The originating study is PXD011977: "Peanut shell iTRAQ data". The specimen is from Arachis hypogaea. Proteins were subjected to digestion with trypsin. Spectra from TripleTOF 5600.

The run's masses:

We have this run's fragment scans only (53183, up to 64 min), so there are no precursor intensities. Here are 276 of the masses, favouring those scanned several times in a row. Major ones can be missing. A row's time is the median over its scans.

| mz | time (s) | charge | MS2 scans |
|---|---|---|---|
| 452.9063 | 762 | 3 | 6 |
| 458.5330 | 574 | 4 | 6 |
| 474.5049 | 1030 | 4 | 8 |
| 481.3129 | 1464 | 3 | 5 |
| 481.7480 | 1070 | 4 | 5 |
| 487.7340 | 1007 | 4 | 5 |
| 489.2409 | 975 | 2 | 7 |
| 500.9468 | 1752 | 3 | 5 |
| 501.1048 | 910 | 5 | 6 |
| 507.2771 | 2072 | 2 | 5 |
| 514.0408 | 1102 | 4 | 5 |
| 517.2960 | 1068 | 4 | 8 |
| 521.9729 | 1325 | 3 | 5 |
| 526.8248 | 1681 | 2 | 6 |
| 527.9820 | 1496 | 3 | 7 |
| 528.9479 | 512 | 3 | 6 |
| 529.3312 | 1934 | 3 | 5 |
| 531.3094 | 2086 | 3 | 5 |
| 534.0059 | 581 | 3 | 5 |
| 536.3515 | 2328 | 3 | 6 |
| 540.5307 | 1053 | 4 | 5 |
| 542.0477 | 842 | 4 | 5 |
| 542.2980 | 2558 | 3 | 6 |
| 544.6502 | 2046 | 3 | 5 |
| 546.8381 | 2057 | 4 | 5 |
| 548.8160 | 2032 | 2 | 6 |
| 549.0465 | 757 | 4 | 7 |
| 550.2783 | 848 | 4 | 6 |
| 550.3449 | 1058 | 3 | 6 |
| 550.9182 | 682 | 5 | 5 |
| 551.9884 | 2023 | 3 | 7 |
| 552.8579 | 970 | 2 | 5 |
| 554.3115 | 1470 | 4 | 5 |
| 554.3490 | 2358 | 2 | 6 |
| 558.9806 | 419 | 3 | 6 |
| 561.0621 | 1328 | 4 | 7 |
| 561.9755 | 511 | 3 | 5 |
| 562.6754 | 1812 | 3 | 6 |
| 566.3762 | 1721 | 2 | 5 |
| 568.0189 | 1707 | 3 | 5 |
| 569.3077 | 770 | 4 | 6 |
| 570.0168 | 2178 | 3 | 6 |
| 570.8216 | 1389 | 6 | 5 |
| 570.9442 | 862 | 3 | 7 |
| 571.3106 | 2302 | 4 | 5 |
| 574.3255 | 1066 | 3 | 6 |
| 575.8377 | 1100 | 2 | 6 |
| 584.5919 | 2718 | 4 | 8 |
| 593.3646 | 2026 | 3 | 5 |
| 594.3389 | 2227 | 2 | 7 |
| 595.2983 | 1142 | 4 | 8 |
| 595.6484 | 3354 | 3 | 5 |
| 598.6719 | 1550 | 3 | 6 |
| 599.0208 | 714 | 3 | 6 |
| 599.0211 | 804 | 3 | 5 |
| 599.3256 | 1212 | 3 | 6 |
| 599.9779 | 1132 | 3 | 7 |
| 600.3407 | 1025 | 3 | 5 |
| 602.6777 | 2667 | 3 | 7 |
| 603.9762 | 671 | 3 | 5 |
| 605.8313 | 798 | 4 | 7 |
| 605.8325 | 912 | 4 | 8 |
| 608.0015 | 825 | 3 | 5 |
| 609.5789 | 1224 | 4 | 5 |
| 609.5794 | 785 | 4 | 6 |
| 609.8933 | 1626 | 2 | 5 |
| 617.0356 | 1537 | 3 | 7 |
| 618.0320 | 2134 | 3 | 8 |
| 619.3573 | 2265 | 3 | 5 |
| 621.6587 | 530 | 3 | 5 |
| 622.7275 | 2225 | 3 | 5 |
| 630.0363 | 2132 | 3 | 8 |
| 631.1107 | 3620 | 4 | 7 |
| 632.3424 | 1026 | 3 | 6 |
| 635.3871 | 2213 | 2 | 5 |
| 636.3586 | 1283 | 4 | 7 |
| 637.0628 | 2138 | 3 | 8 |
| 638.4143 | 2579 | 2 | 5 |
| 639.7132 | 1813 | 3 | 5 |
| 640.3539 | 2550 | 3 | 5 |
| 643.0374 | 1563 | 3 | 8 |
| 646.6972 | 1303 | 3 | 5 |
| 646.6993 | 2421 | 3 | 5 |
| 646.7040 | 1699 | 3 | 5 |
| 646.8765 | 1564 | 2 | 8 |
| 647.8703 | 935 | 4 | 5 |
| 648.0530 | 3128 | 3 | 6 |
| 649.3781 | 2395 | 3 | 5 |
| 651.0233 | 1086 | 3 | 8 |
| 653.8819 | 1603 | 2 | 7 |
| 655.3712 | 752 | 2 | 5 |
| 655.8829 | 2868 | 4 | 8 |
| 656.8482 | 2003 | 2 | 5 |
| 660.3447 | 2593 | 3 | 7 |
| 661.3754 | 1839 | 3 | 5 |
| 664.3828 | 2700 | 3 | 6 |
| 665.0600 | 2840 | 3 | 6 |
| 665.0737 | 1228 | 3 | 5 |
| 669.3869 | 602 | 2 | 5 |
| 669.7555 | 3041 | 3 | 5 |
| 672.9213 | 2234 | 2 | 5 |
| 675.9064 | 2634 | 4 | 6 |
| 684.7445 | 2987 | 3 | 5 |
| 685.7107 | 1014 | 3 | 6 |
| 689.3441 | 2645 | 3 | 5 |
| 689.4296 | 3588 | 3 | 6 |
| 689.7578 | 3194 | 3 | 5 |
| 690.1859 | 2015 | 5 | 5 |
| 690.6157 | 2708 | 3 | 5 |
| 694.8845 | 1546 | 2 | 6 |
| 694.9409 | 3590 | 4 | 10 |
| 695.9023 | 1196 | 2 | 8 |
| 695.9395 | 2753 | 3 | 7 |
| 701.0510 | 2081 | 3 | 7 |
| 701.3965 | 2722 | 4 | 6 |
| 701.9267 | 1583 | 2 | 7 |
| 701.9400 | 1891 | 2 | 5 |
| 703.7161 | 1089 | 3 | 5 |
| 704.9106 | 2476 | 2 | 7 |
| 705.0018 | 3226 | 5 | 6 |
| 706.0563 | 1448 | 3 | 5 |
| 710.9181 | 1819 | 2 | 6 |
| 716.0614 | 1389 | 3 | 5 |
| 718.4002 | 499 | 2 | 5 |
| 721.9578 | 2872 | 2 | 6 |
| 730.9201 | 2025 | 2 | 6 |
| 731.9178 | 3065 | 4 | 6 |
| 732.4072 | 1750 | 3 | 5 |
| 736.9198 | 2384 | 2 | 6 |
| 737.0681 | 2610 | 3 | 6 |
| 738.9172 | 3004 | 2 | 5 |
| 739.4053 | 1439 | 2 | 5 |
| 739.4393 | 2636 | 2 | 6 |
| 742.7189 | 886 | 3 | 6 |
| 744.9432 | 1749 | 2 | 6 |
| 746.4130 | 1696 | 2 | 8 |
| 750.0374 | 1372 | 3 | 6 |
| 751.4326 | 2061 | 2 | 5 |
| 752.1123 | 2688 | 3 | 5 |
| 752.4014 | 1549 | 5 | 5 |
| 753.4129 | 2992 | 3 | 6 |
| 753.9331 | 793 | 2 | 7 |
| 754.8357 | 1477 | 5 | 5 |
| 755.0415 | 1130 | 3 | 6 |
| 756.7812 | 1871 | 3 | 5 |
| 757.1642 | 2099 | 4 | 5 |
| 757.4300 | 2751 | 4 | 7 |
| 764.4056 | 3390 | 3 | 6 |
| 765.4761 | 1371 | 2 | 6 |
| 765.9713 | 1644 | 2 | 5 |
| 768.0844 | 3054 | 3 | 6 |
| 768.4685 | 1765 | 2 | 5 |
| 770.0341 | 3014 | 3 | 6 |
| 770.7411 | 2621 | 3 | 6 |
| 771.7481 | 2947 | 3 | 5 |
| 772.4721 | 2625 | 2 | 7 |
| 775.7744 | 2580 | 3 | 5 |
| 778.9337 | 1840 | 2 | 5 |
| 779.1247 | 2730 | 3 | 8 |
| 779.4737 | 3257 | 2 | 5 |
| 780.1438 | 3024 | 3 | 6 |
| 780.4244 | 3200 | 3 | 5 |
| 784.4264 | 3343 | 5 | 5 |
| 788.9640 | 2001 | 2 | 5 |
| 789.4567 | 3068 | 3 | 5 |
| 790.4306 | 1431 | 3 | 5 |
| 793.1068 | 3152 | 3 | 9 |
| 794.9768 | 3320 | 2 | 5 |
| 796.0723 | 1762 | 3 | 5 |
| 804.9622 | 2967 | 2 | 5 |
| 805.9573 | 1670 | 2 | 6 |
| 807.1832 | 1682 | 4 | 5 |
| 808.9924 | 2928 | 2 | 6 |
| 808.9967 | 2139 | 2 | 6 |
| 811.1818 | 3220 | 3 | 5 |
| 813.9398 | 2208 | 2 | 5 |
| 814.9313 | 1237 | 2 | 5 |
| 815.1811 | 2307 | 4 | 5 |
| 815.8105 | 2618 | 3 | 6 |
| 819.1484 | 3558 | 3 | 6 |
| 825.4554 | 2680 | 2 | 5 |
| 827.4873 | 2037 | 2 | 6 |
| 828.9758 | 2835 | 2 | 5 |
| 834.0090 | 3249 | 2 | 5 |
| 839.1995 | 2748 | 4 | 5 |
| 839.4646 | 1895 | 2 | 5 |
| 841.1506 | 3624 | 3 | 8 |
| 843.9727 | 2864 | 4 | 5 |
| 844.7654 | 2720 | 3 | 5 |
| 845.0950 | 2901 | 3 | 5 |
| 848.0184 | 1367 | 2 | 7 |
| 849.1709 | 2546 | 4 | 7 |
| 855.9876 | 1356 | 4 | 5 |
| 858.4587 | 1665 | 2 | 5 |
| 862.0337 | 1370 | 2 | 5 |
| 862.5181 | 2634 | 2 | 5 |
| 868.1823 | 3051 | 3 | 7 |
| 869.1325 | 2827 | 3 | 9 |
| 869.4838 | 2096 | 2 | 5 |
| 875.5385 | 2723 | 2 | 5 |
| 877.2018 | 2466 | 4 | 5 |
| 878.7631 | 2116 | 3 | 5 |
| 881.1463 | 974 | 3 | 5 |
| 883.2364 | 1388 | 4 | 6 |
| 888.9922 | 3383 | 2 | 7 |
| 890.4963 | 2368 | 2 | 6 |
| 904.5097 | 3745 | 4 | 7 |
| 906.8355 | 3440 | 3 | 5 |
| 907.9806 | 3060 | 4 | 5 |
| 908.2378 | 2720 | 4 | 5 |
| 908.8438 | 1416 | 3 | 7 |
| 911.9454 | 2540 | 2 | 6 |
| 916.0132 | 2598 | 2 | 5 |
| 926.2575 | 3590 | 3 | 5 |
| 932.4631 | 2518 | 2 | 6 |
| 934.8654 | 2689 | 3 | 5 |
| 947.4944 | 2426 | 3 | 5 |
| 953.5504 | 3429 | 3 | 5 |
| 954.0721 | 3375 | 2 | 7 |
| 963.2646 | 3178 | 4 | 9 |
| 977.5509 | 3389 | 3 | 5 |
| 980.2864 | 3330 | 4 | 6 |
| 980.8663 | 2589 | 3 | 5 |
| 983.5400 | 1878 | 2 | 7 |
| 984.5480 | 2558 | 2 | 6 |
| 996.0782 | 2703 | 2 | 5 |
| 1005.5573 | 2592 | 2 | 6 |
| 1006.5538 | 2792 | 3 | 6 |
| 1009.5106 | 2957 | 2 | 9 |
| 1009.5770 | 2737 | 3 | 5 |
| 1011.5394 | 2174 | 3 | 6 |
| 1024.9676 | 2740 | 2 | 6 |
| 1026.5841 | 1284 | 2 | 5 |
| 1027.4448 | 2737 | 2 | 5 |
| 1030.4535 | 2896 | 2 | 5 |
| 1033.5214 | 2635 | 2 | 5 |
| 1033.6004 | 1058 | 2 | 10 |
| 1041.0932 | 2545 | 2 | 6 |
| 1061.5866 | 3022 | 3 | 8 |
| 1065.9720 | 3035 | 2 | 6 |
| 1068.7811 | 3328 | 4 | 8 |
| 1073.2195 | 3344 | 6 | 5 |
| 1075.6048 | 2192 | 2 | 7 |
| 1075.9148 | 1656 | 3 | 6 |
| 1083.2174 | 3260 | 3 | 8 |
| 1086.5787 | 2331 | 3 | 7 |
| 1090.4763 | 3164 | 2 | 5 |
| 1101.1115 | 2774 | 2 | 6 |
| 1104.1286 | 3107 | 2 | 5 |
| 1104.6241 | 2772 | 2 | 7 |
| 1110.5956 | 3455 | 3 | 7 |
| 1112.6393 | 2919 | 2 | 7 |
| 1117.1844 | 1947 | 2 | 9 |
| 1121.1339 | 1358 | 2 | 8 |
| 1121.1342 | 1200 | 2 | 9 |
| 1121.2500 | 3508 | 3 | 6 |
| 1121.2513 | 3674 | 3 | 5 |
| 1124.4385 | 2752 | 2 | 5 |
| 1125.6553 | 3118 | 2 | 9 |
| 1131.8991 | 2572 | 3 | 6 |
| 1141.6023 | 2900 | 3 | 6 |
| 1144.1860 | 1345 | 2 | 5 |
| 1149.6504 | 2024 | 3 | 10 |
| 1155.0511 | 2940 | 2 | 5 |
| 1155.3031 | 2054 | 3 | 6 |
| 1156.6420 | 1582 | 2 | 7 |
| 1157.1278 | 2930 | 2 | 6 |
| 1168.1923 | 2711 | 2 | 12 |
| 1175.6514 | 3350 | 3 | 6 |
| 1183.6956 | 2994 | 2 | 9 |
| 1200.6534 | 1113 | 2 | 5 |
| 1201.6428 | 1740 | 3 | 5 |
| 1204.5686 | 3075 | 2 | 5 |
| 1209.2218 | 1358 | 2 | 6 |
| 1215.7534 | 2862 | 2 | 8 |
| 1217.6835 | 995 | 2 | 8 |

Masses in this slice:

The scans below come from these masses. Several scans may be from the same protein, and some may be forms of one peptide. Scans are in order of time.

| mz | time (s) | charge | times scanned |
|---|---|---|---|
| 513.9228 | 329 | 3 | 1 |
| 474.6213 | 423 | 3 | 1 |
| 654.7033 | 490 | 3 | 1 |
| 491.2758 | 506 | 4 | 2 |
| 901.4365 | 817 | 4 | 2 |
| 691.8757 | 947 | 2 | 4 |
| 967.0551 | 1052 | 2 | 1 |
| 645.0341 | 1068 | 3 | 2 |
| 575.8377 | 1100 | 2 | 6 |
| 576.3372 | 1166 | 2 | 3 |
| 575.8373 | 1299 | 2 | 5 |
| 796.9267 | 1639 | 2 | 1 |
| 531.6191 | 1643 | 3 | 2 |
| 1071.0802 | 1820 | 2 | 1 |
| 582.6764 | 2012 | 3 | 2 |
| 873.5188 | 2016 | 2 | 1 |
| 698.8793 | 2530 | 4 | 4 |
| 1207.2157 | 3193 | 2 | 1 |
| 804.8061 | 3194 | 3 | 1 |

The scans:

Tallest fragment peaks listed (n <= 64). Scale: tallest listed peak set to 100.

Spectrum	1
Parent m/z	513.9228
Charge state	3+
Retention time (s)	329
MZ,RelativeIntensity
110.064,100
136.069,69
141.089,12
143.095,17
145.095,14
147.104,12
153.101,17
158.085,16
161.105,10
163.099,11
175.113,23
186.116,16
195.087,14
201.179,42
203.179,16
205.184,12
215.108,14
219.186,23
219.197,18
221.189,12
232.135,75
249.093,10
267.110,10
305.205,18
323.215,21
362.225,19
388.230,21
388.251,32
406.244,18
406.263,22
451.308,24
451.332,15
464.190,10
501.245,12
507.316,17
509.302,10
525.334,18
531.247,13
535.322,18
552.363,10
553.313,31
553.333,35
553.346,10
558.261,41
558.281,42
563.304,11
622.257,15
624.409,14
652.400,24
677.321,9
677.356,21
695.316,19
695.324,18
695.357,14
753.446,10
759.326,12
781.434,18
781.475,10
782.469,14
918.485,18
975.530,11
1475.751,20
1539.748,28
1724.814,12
Peptide candidates:
- [iTRAQ8plex]-TFVEHGM[Oxidation]ADGR (prob. 99%)
Protein: monodehydroascorbate reductase (NADH) (Ahy_B03g064228, A0A444ZZ66)
Labelled peaks:
| m/z | ion |
|---|---|
| 406.263 | b1 |
| 501.245 | y5-CH4SO |
| 525.334 | a2 |
| 535.322 | b2-H2O |
| 553.333 | b2 |
| 622.257 | y6 |
| 624.409 | a3 |
| 652.400 | b3 |
| 695.324 | y7-CH4SO |
| 753.446 | a4 |
| 759.326 | y7 |
| 781.434 | b4 |
| 918.485 | b5 |
| 975.530 | b6 |

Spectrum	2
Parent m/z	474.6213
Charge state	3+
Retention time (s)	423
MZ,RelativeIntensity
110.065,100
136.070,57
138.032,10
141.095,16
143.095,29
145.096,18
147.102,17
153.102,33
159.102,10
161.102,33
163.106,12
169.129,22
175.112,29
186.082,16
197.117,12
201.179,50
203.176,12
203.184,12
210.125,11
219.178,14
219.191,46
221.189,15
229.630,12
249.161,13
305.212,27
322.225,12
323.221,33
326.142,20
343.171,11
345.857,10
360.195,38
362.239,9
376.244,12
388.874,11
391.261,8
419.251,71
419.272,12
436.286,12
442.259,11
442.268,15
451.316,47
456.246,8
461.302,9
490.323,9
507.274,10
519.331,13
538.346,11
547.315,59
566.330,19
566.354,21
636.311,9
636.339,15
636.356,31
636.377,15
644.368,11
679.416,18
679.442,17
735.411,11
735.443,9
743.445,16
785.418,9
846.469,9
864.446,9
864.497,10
Peptide candidates:
- [iTRAQ8plex]-NQPVIDK[iTRAQ8plex] (prob. 85%)
Protein: monodehydroascorbate reductase (NADH) (Ahy_B03g064228, A0A444ZZ66)
Labelled peaks:
| m/z | ion |
|---|---|
| 305.212 | whole tag |
| 391.261 | a1 |
| 419.251 | b1 |
| 451.316 | y1 |
| 547.315 | b2 |
| 566.354 | y2 |
| 644.368 | b3 |
| 679.416 | y3 |
| 743.445 | b4 |

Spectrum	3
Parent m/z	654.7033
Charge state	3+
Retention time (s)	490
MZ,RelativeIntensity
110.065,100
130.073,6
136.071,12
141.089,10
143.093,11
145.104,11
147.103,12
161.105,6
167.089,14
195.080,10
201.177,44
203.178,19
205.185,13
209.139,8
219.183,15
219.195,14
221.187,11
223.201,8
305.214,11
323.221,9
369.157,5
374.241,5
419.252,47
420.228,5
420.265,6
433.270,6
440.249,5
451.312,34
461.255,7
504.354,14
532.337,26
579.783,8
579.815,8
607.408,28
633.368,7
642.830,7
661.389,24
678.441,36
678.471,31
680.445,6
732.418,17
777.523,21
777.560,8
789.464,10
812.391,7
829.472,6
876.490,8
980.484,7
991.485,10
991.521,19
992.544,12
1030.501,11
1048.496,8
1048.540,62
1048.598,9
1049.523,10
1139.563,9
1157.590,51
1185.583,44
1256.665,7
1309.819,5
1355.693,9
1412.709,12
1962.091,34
Peptide candidates:
- [iTRAQ8plex]-NLEAGSDGHVAGVK[iTRAQ8plex] (prob. 99%)
Protein: monodehydroascorbate reductase (NADH) (Ahy_B03g064228, A0A444ZZ66)
Labelled peaks:
| m/z | ion |
|---|---|
| 305.214 | whole tag |
| 419.252 | b1 |
| 451.312 | y1 |
| 504.354 | a2 |
| 532.337 | b2 |
| 607.408 | y3 |
| 642.830 | b10²⁺ |
| 661.389 | b3 |
| 678.441 | y4 |
| 732.418 | b4 |
| 777.523 | y5 |
| 876.490 | b6 |
| 991.485 | b7 |
| 1030.501 | b8-H2O |
| 1048.540 | b8 |
| 1157.590 | a9 |
| 1185.583 | b9 |
| 1355.693 | b11 |
| 1412.709 | b12 |
| 1962.091 | prec |

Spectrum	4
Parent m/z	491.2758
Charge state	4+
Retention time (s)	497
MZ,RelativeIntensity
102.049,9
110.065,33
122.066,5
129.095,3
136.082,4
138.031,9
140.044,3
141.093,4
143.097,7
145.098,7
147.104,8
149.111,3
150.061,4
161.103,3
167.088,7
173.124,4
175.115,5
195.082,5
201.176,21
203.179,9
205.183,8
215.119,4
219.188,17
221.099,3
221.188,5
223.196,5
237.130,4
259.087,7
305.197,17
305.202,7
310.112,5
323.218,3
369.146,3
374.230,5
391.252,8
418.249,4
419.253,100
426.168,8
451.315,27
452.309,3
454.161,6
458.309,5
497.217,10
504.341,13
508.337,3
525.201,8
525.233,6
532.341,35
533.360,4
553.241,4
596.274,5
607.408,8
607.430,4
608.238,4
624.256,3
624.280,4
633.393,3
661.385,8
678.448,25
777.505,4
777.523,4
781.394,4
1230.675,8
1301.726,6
The same neutral mass as scan 3, in a different charge state and at about the same time. Shared peaks include that scan's b1, b2, b3, y1, y3, y4 and y5.
Peptide candidates:
- [iTRAQ8plex]-NLEAGSDGHVAGVK[iTRAQ8plex] (prob. 99%)
Protein: monodehydroascorbate reductase (NADH) (Ahy_B03g064228, A0A444ZZ66)
Labelled peaks:
| m/z | ion |
|---|---|
| 310.112 | DGH internal |
| 419.253 | b1 |
| 451.315 | y1 |
| 504.341 | a2 |
| 532.341 | b2 |
| 533.360 | y2-NH3 |
| 607.408 | y3 |
| 633.393 | a3 |
| 661.385 | b3 |
| 678.448 | y4 |
| 777.505 | y5 |
| 1230.675 | y10 |
| 1301.726 | y11 |

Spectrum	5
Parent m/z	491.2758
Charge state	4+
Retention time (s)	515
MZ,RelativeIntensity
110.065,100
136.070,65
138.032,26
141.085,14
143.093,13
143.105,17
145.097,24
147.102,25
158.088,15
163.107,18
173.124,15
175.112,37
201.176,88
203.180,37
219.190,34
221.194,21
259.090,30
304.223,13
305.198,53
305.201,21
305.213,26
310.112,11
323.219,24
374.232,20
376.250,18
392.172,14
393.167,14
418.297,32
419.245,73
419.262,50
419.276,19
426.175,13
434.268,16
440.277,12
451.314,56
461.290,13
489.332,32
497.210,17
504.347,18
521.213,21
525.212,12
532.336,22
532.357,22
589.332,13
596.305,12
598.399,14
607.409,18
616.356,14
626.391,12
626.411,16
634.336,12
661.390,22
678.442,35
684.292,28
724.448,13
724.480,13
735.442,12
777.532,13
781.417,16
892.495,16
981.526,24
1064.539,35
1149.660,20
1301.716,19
The same precursor as scan 4 and at about the same time. The peaks in common include that scan's b1, b2, b3, y1, y3, y4 and y11.
Peptide candidates:
- [iTRAQ8plex]-NLEAGSDGHVAGVK[iTRAQ8plex] (prob. 90%)
Protein: monodehydroascorbate reductase (NADH) (Ahy_B03g064228, A0A444ZZ66)
Labelled peaks:
| m/z | ion |
|---|---|
| 305.213 | whole tag |
| 419.262 | b1 |
| 451.314 | y1 |
| 504.347 | a2 |
| 532.336 | b2 |
| 607.409 | y3 |
| 661.390 | b3 |
| 678.442 | y4 |
| 1301.716 | y11 |

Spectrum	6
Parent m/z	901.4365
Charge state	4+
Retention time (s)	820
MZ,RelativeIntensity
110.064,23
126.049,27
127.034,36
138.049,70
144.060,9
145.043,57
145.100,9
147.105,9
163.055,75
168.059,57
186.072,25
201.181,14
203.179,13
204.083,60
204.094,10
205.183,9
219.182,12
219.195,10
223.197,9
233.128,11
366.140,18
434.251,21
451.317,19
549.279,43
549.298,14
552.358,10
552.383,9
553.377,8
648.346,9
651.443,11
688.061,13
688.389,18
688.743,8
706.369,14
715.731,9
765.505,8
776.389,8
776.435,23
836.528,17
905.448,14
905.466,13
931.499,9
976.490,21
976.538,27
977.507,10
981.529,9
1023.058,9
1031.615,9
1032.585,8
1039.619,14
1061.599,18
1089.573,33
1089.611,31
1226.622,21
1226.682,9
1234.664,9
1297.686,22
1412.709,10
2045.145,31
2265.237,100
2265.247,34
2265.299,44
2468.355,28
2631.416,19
Peptide candidates:
- [iTRAQ8plex]-EDVQEALHANVTK[iTRAQ8plex] plus an N-glycan near 1541 Da; its composition is open (prob. 90%)
Protein: Carboxypeptidase (Ahy_A03g016013, A0A445E1T5)
Labelled peaks:
| m/z | ion |
|---|---|
| 204.083 | ox HexNAc |
| 366.140 | ox HexHexNAc |
| 434.251 | b1 |
| 451.317 | y1 |
| 549.279 | b2 |
| 552.358 | y2 |
| 648.346 | b3 |
| 651.443 | y3 |
| 688.061 | Y0³⁺ |
| 688.389 | Y0³⁺ isotope |
| 706.369 | b10²⁺ |
| 836.528 | y5 |
| 905.448 | b5 |
| 976.490 | b6 |
| 1089.573 | b7 |
| 1226.622 | b8 |
| 1234.664 | Y2²⁺ |
| 1297.686 | b9 |
| 2265.237 | Y1 |

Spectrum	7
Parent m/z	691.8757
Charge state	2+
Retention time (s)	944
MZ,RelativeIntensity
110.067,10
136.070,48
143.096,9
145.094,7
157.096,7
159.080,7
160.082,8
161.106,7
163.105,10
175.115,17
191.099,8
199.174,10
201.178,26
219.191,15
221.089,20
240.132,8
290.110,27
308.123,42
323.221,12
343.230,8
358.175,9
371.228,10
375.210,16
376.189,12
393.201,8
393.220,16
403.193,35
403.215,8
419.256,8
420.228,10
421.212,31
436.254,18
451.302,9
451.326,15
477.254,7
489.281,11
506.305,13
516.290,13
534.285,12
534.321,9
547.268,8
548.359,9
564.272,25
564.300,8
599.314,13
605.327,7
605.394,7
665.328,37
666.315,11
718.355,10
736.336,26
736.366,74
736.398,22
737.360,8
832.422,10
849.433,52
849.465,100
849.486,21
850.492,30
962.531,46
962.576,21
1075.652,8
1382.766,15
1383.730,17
Peptide candidates:
- YGSLIIATGSSASR (prob. 99%)
Protein: monodehydroascorbate reductase (NADH) (Ahy_B03g064228, A0A444ZZ66)
Labelled peaks:
| m/z | ion |
|---|---|
| 221.089 | b2 |
| 290.110 | b3-H2O |
| 308.123 | b3 |
| 371.228 | GSLI internal |
| 403.193 | b4-H2O |
| 420.228 | y4 |
| 421.212 | b4 |
| 516.290 | b5-H2O |
| 534.285 | b5 |
| 564.272 | y6 |
| 665.328 | y7 |
| 718.355 | y8-H2O |
| 736.366 | y8 |
| 832.422 | y9-NH3 |
| 849.433 | y9 |
| 962.531 | y10 |

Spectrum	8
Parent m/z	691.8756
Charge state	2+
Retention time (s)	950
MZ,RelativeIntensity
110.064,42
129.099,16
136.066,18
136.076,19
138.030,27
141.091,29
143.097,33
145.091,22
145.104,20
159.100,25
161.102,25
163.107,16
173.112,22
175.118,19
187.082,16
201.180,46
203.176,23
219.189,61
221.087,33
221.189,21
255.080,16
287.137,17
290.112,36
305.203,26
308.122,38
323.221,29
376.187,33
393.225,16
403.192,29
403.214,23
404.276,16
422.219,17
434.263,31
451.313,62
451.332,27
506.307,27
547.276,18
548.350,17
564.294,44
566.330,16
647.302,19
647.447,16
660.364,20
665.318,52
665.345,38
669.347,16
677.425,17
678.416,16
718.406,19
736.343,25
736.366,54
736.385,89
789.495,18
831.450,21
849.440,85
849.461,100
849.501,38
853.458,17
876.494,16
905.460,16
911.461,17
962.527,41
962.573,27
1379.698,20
Same precursor as scan 7 and at about the same time. Recurring here: scan 7's b3, y7, y8, y9 and y10.
Peptide candidates:
- YGSLIIATGSSASR (prob. 99%)
Protein: monodehydroascorbate reductase (NADH) (Ahy_B03g064228, A0A444ZZ66)
Labelled peaks:
| m/z | ion |
|---|---|
| 136.076 | Imm-Y |
| 175.118 | y1 |
| 290.112 | b3-H2O |
| 308.122 | b3 |
| 403.192 | b4-H2O |
| 647.302 | y7-H2O |
| 665.318 | y7 |
| 718.406 | b7 |
| 736.366 | y8 |
| 849.440 | y9 |
| 876.494 | b9 |
| 962.527 | y10 |

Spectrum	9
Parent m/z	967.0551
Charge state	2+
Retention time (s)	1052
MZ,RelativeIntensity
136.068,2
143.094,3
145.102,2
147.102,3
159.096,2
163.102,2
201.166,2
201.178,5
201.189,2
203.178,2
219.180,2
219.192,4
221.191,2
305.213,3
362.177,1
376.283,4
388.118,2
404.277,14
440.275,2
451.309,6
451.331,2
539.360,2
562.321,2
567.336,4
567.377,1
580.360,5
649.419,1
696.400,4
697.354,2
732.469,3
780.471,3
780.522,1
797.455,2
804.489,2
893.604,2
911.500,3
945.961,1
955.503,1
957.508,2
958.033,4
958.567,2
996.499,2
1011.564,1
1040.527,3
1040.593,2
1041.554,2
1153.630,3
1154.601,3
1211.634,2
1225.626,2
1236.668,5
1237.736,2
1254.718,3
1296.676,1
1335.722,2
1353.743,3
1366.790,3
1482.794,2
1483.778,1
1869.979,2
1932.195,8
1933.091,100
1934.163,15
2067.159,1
Peptide candidates:
- [iTRAQ8plex]-VYETNEITVEK[iTRAQ8plex] (prob. 98%)
Protein: Membrane insertase YidC/Oxa/ALB C-terminal domain-containing protein (Ahy_B10g101757, A0A444X0A3)
Labelled peaks:
| m/z | ion |
|---|---|
| 305.213 | whole tag |
| 376.283 | a1 |
| 404.277 | b1 |
| 539.360 | a2 |
| 567.336 | b2 |
| 580.360 | y2 |
| 696.400 | b3 |
| 780.471 | y4 |
| 958.033 | prec-H2O²⁺ |
| 1040.527 | b6 |
| 1335.722 | b9-H2O |
| 1353.743 | b9 |

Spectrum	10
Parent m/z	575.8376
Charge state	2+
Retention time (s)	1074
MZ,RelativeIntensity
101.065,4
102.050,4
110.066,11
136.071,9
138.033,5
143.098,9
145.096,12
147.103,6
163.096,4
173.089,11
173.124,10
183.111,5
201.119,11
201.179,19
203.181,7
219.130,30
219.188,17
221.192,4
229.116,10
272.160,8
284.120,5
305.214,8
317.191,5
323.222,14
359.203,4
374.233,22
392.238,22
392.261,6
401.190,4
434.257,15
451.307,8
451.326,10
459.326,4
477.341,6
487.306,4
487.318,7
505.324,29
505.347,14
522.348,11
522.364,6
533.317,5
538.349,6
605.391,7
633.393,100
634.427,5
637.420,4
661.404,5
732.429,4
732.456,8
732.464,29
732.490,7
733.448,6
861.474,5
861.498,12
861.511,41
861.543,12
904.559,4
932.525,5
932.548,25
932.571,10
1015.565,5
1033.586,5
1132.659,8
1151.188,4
Peptide candidates:
- [iTRAQ8plex]-SLQVEATV (prob. 99%)
Protein: monodehydroascorbate reductase (NADH) (Ahy_B03g064228, A0A444ZZ66)
Labelled peaks:
| m/z | ion |
|---|---|
| 219.130 | y2 |
| 272.160 | y3-H2O |
| 305.214 | whole tag |
| 392.238 | b1 |
| 477.341 | a2 |
| 487.318 | b2-H2O |
| 505.324 | b2 |
| 605.391 | a3 |
| 633.393 | b3 |
| 732.456 | b4 |
| 861.498 | b5 |
| 932.525 | b6 |
| 1015.565 | b7-H2O |
| 1033.586 | b7 |

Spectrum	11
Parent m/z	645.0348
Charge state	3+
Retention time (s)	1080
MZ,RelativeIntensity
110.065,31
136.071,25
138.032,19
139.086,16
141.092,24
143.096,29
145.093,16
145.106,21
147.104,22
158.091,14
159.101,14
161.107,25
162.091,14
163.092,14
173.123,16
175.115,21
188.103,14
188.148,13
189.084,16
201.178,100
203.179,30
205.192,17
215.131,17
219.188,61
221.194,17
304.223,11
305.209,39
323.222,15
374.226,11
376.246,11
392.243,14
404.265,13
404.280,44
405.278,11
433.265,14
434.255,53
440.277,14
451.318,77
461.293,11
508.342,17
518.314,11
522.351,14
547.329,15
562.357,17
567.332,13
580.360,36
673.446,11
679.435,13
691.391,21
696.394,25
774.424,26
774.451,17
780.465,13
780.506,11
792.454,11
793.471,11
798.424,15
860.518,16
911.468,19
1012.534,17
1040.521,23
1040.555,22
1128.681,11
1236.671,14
The same neutral mass as scan 9, at another charge and at about the same time. The peaks in common include that scan's b1, b3, b6, y2 and y4.
Peptide candidates:
- [iTRAQ8plex]-VYETNEITVEK[iTRAQ8plex] (prob. 99%)
Protein: Membrane insertase YidC/Oxa/ALB C-terminal domain-containing protein (Ahy_B10g101757, A0A444X0A3)
Labelled peaks:
| m/z | ion |
|---|---|
| 404.280 | b1 |
| 451.318 | y1 |
| 562.357 | y2-H2O |
| 580.360 | y2 |
| 679.435 | y3 |
| 696.394 | b3 |
| 780.465 | y4 |
| 911.468 | b5 |
| 1040.521 | b6 |

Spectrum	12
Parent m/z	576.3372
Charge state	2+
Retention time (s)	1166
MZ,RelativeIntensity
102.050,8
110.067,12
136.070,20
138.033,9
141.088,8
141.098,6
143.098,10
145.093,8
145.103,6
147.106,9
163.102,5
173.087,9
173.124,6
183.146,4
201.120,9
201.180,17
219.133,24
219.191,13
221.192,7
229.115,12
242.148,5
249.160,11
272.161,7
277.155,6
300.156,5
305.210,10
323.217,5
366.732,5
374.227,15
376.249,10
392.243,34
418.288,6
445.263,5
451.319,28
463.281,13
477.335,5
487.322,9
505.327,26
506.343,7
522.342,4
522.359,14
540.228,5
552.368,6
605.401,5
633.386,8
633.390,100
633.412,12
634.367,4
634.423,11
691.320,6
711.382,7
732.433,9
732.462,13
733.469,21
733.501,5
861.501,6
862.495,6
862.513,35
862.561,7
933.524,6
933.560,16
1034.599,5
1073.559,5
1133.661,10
Peptide candidates:
- [iTRAQ8plex]-SLQVEATV picked at isotope +1 (prob. 90%)
Protein: monodehydroascorbate reductase (NADH) (Ahy_B03g064228, A0A444ZZ66)
Labelled peaks:
| m/z | ion |
|---|---|
| 201.120 | y2-H2O |
| 219.133 | y2 |
| 272.161 | y3-H2O |
| 305.210 | whole tag |
| 392.243 | b1 |
| 477.335 | a2 |
| 487.322 | b2-H2O |
| 505.327 | b2 |
| 633.386 | b3 |
| 732.462 | b4 |
| 733.469 | b4 isotope |
| 861.501 | b5 |

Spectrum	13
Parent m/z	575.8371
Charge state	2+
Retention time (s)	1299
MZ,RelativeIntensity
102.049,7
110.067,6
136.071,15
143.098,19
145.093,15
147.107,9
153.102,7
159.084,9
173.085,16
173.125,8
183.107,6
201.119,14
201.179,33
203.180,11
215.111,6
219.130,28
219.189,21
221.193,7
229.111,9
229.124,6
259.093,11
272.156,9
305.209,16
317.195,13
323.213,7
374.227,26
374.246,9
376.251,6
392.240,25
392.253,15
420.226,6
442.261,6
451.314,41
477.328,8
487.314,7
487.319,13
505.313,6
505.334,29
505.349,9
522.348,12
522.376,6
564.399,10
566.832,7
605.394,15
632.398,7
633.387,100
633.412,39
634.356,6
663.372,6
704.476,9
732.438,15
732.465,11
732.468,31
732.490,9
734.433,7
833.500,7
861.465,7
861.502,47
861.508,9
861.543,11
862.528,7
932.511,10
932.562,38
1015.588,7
Same precursor as scan 10, but 4 min later. Shared peaks include that scan's b1, b2, b3, b4, b5 and y2.
Peptide candidates:
- [iTRAQ8plex]-SLQVEATV (prob. 99%)
Protein: monodehydroascorbate reductase (NADH) (Ahy_B03g064228, A0A444ZZ66)
Labelled peaks:
| m/z | ion |
|---|---|
| 219.130 | y2 |
| 272.156 | y3-H2O |
| 392.240 | b1 |
| 477.328 | a2 |
| 487.319 | b2-H2O |
| 505.334 | b2 |
| 566.832 | prec-H2O²⁺ |
| 605.394 | a3 |
| 633.387 | b3 |
| 732.465 | b4 |
| 833.500 | a5 |
| 861.502 | b5 |
| 1015.588 | b7-H2O |

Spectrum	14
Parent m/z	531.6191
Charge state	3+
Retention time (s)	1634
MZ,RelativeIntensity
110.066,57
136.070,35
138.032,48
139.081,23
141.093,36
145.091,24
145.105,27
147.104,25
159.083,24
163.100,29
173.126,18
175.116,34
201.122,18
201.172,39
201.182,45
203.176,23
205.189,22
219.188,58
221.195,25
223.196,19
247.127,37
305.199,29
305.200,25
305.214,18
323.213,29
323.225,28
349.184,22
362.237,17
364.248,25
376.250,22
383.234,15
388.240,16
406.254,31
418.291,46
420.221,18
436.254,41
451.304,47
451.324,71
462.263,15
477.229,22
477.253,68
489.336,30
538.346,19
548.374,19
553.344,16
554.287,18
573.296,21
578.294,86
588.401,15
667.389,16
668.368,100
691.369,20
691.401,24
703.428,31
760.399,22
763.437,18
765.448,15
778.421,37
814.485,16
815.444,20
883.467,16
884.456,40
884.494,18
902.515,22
Peptide candidates:
- [iTRAQ8plex]-TFDFSLTGASSR (prob. 99%)
Protein: Protein MOR1 (Ahy_B09g098874, A0A444XT78)
Labelled peaks:
| m/z | ion |
|---|---|
| 175.116 | y1 |
| 305.214 | whole tag |
| 349.184 | y3 |
| 406.254 | b1 |
| 420.221 | y4 |
| 578.294 | y6 |
| 668.368 | b3 |
| 691.369 | y7 |
| 760.399 | y8-H2O |
| 778.421 | y8 |
| 884.456 | b5-H2O |

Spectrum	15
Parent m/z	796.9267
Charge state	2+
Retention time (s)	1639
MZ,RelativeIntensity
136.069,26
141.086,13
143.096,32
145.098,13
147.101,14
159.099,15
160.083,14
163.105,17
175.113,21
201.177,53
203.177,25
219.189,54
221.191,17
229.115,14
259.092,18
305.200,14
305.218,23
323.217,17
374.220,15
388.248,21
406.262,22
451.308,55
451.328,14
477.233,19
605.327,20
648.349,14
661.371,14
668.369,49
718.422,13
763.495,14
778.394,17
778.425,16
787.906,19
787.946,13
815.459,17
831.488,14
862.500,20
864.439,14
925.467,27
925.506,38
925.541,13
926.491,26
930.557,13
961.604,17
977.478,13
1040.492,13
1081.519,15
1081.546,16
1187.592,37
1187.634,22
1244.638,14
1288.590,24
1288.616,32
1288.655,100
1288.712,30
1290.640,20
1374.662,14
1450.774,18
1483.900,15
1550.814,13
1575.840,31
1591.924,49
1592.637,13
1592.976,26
Peptide candidates:
- [iTRAQ8plex]-TFDFSLTGASSR (prob. 90%)
Protein: Protein MOR1 (Ahy_B09g098874, A0A444XT78)
Labelled peaks:
| m/z | ion |
|---|---|
| 406.262 | b1 |
| 477.233 | y5 |
| 668.369 | b3 |
| 778.394 | y8 |
| 787.906 | prec-H2O²⁺ |
| 925.467 | y9 |
| 1040.492 | y10 |
| 1187.592 | y11 |
| 1244.638 | b9 |

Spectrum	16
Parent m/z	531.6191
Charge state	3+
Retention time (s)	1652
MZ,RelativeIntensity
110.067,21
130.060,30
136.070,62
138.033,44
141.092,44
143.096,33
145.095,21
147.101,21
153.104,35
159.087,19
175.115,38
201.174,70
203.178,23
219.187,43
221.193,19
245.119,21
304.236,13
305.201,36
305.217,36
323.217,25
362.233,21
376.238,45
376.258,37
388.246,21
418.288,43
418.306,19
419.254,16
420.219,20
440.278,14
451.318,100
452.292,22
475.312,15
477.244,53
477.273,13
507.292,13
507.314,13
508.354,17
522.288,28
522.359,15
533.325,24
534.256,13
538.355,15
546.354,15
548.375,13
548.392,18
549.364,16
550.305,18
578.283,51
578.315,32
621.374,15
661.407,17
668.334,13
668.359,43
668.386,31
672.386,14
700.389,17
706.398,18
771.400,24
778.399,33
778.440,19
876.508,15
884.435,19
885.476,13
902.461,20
The same precursor as scan 14 and at about the same time. Shared peaks include that scan's b3, y4 and y6.
Peptide candidates:
- [iTRAQ8plex]-TFDFSLTGASSR (prob. 90%)
Protein: Protein MOR1 (Ahy_B09g098874, A0A444XT78)
Labelled peaks:
| m/z | ion |
|---|---|
| 420.219 | y4 |
| 477.244 | y5 |
| 578.283 | y6 |
| 668.359 | b3 |
| 778.399 | y8 |
| 884.435 | b5-H2O |
| 902.461 | b5 |

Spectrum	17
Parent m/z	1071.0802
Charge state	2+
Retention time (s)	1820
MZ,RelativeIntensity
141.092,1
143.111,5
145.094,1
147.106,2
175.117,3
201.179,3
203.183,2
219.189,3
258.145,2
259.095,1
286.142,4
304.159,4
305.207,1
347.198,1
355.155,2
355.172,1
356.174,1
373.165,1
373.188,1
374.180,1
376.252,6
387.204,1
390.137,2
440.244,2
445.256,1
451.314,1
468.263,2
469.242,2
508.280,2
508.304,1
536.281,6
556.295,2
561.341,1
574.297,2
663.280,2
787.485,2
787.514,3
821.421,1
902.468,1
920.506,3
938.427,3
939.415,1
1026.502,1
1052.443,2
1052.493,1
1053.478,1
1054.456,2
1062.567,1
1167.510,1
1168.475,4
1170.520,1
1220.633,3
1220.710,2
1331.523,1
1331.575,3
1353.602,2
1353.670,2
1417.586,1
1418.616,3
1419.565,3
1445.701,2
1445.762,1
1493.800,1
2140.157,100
Peptide candidates:
- [iTRAQ8plex]-AC[Carbamidomethyl]PSTVSC[Carbamidomethyl]ADIITLATR picked at isotope +1 (prob. 80%)
Protein: Peroxidase (Ahy_B06g083929, A0A444YQU9), if the peptide is right
Labelled peaks:
| m/z | ion |
|---|---|
| 175.117 | y1 |
| 347.198 | y3 |
| 376.252 | b1 |
| 508.280 | a2 |
| 536.281 | b2 |
| 561.341 | y5 |
| 787.514 | y7 |
| 821.421 | b5 |
| 902.468 | b6-H2O |
| 1220.633 | y11 |
| 1353.602 | b10 |

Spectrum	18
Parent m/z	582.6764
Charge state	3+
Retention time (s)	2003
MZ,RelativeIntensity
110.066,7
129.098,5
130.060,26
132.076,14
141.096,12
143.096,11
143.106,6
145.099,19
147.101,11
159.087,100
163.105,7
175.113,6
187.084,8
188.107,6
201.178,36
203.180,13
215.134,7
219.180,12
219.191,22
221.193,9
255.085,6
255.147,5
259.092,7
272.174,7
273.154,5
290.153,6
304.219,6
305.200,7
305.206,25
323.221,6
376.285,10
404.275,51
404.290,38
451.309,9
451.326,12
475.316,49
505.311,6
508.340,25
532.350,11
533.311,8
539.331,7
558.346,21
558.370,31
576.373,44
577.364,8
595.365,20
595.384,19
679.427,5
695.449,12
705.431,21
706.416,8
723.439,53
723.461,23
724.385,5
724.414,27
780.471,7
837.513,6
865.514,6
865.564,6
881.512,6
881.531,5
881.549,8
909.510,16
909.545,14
Peptide candidates:
- [iTRAQ8plex]-VATFWIESGK[iTRAQ8plex] (prob. 99%)
Protein: monodehydroascorbate reductase (NADH) (Ahy_B03g064228, A0A444ZZ66)
Labelled peaks:
| m/z | ion |
|---|---|
| 376.285 | a1 |
| 404.275 | b1 |
| 451.326 | y1 |
| 475.316 | b2 |
| 508.340 | y2 |
| 558.346 | b3-H2O |
| 576.373 | b3 |
| 577.364 | y3-H2O |
| 595.365 | y3 |
| 705.431 | b4-H2O |
| 706.416 | y4-H2O |
| 723.439 | b4 |
| 724.414 | y4 |
| 837.513 | y5 |
| 909.510 | b5 |

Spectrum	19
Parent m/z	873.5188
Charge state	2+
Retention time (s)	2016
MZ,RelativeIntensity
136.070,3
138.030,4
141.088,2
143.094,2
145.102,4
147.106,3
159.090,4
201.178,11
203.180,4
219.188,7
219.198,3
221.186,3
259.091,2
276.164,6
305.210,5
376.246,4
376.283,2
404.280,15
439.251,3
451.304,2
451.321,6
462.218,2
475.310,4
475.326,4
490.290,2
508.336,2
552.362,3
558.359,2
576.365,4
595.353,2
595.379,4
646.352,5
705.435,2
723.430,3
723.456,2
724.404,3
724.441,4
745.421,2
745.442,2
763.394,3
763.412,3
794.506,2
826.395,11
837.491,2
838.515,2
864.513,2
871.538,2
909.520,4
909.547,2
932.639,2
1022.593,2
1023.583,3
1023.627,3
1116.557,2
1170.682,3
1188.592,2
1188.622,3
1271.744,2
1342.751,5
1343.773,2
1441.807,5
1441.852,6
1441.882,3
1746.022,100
The same neutral mass as scan 18, at another charge and at about the same time. Recurring here: that scan's b2, b3, b4, b5, y1, y2, y3 and y4.
Peptide candidates:
- [iTRAQ8plex]-VATFWIESGK[iTRAQ8plex] (prob. 99%)
Protein: monodehydroascorbate reductase (NADH) (Ahy_B03g064228, A0A444ZZ66)
Labelled peaks:
| m/z | ion |
|---|---|
| 159.090 | Imm-W |
| 305.210 | whole tag |
| 376.283 | a1 |
| 404.280 | b1 |
| 451.321 | y1 |
| 475.326 | b2 |
| 508.336 | y2 |
| 558.359 | b3-H2O |
| 576.365 | b3 |
| 595.379 | y3 |
| 705.435 | b4-H2O |
| 723.430 | b4 |
| 724.404 | y4 |
| 837.491 | y5 |
| 864.513 | prec-H2O²⁺ |
| 909.520 | b5 |
| 1022.593 | b6 |
| 1023.583 | y6 |
| 1342.751 | y9 |

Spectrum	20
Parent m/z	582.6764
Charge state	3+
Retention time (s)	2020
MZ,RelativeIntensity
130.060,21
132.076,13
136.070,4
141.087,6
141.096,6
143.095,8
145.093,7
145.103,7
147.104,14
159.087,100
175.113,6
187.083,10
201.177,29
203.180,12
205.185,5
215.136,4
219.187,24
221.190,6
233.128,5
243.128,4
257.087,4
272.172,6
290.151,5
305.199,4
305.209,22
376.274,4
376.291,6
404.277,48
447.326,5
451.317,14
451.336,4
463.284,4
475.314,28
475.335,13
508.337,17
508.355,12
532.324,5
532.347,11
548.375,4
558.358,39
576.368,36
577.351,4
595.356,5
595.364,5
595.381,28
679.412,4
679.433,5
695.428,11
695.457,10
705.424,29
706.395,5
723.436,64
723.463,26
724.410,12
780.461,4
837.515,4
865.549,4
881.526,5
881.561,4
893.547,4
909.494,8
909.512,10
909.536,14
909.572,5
Same precursor as scan 18 and at about the same time. Recurring here: scan 18's b2, b3, b4, b5, y1, y2, y3 and y4.
Peptide candidates:
- [iTRAQ8plex]-VATFWIESGK[iTRAQ8plex] (prob. 99%)
Protein: monodehydroascorbate reductase (NADH) (Ahy_B03g064228, A0A444ZZ66)
Labelled peaks:
| m/z | ion |
|---|---|
| 305.209 | whole tag |
| 376.291 | a1 |
| 404.277 | b1 |
| 447.326 | a2 |
| 451.317 | y1 |
| 475.314 | b2 |
| 508.337 | y2 |
| 548.375 | a3 |
| 558.358 | b3-H2O |
| 576.368 | b3 |
| 577.351 | y3-H2O |
| 595.364 | y3 |
| 705.424 | b4-H2O |
| 706.395 | y4-H2O |
| 723.436 | b4 |
| 724.410 | y4 |
| 909.512 | b5 |

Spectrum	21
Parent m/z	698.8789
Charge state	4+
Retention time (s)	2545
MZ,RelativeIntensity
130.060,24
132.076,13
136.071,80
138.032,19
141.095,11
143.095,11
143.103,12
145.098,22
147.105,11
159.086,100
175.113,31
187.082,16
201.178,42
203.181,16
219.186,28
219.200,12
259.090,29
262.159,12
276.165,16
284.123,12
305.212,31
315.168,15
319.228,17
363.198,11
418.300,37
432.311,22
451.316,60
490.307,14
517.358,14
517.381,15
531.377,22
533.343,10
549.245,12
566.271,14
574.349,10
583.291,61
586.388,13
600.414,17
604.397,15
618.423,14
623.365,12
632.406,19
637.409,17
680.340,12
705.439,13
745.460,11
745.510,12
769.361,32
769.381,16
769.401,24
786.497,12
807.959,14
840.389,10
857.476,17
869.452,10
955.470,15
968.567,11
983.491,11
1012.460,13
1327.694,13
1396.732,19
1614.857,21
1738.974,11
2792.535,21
Peptide candidates: none found

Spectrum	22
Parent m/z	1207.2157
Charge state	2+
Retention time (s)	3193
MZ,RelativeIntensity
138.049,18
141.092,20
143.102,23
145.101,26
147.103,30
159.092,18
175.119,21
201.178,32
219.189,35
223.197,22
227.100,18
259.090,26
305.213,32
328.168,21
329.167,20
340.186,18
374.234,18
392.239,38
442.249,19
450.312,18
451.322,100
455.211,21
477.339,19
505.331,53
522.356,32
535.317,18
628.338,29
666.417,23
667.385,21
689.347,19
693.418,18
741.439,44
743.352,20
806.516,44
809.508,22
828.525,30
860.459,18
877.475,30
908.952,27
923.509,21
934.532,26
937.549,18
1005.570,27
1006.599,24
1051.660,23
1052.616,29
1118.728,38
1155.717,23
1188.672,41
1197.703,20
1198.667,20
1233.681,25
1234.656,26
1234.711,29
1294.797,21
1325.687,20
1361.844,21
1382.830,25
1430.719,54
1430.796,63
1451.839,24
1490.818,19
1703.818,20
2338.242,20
Peptide candidates:
- [iTRAQ8plex]-SISTLQALQDLESSLAK[iTRAQ8plex] picked at isotope +1 (prob. 90%)
Protein: Mitotic spindle checkpoint protein MAD1 (Ahy_A01g000601, A0A445EKM5)
Labelled peaks:
| m/z | ion |
|---|---|
| 305.213 | whole tag |
| 392.239 | b1 |
| 451.322 | y1 |
| 477.339 | a2 |
| 505.331 | b2 |
| 522.356 | y2 |
| 693.418 | b4 |
| 809.508 | y5 |
| 934.532 | b6 |
| 1005.570 | b7 |
| 1197.703 | prec-H2O²⁺ |

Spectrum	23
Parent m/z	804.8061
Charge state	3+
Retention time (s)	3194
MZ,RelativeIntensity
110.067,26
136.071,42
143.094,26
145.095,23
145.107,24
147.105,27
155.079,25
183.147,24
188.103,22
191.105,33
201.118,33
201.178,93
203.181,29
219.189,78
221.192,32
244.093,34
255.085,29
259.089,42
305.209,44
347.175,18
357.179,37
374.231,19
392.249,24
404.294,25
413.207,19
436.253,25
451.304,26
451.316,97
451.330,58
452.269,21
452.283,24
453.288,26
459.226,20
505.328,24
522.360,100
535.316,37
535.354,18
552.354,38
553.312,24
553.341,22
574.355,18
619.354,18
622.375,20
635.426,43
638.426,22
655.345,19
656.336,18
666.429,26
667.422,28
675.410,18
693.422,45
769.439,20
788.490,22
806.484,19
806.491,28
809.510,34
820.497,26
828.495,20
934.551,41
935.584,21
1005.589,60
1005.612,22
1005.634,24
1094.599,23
Peptide candidates:
- [iTRAQ8plex]-SISTLQALQDLESSLAK[iTRAQ8plex] (prob. 99%)
Protein: Mitotic spindle checkpoint protein MAD1 (Ahy_A01g000601, A0A445EKM5)
Labelled peaks:
| m/z | ion |
|---|---|
| 357.179 | LQD internal |
| 392.249 | b1 |
| 451.316 | y1 |
| 505.328 | b2 |
| 522.360 | y2 |
| 574.355 | b3-H2O |
| 675.410 | b4-H2O |
| 693.422 | b4 |
| 788.490 | b5-H2O |
| 806.491 | b5 |
| 809.510 | y5 |
| 934.551 | b6 |
| 1005.589 | b7 |

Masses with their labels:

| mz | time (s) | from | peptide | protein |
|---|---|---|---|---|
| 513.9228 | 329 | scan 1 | [iTRAQ8plex]-TFVEHGM[Oxidation]ADGR | monodehydroascorbate reductase (NADH) (A0A444ZZ66) |
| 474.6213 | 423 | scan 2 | [iTRAQ8plex]-NQPVIDK[iTRAQ8plex] | monodehydroascorbate reductase (NADH) (A0A444ZZ66) |
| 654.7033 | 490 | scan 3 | [iTRAQ8plex]-NLEAGSDGHVAGVK[iTRAQ8plex] | monodehydroascorbate reductase (NADH) (A0A444ZZ66) |
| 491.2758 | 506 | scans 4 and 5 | [iTRAQ8plex]-NLEAGSDGHVAGVK[iTRAQ8plex] | monodehydroascorbate reductase (NADH) (A0A444ZZ66) |
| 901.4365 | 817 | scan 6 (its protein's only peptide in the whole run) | [iTRAQ8plex]-EDVQEALHANVTK[iTRAQ8plex] carrying about 1541 Da of N-glycan of unsettled composition | Carboxypeptidase (A0A445E1T5) (rests on one peptide) |
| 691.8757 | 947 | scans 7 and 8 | YGSLIIATGSSASR | monodehydroascorbate reductase (NADH) (A0A444ZZ66) |
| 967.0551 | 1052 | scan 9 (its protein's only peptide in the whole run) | [iTRAQ8plex]-VYETNEITVEK[iTRAQ8plex] | Membrane insertase YidC/Oxa/ALB C-terminal domain-containing protein (A0A444X0A3) (rests on one peptide) |
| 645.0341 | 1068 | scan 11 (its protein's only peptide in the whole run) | [iTRAQ8plex]-VYETNEITVEK[iTRAQ8plex] | Membrane insertase YidC/Oxa/ALB C-terminal domain-containing protein (A0A444X0A3) (rests on one peptide) |
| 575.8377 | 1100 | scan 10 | [iTRAQ8plex]-SLQVEATV | monodehydroascorbate reductase (NADH) (A0A444ZZ66) |
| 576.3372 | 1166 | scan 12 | [iTRAQ8plex]-SLQVEATV picked at isotope +1 | monodehydroascorbate reductase (NADH) (A0A444ZZ66) |
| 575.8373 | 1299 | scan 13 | [iTRAQ8plex]-SLQVEATV | monodehydroascorbate reductase (NADH) (A0A444ZZ66) |
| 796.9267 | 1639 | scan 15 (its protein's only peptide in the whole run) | [iTRAQ8plex]-TFDFSLTGASSR | Protein MOR1 (A0A444XT78) (rests on one peptide) |
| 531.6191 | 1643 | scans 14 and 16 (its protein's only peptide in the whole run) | [iTRAQ8plex]-TFDFSLTGASSR | Protein MOR1 (A0A444XT78) (rests on one peptide) |
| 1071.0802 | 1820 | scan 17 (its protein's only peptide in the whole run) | [iTRAQ8plex]-AC[Carbamidomethyl]PSTVSC[Carbamidomethyl]ADIITLATR picked at isotope +1 (uncertain) | Peroxidase (A0A444YQU9), if the peptide is right (rests on one peptide) |
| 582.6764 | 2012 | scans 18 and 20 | [iTRAQ8plex]-VATFWIESGK[iTRAQ8plex] | monodehydroascorbate reductase (NADH) (A0A444ZZ66) |
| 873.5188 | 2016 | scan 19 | [iTRAQ8plex]-VATFWIESGK[iTRAQ8plex] | monodehydroascorbate reductase (NADH) (A0A444ZZ66) |
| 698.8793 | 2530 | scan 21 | unknown | - |
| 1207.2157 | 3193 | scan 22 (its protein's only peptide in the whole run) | [iTRAQ8plex]-SISTLQALQDLESSLAK[iTRAQ8plex] picked at isotope +1 | Mitotic spindle checkpoint protein MAD1 (A0A445EKM5) (rests on one peptide) |
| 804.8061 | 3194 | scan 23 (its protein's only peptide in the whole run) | [iTRAQ8plex]-SISTLQALQDLESSLAK[iTRAQ8plex] | Mitotic spindle checkpoint protein MAD1 (A0A445EKM5) (rests on one peptide) |

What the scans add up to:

- Scans 1, 2, 3, 4, 5, 7, 8, 10, 12, 13, 18, 19 and 20: 6 peptides of monodehydroascorbate reductase (NADH) (Ahy_B03g064228, A0A444ZZ66). These scans cover residues 78-88, 172-185, 283-296, 433-442, 465-471 and 490-497 of its 497 residues.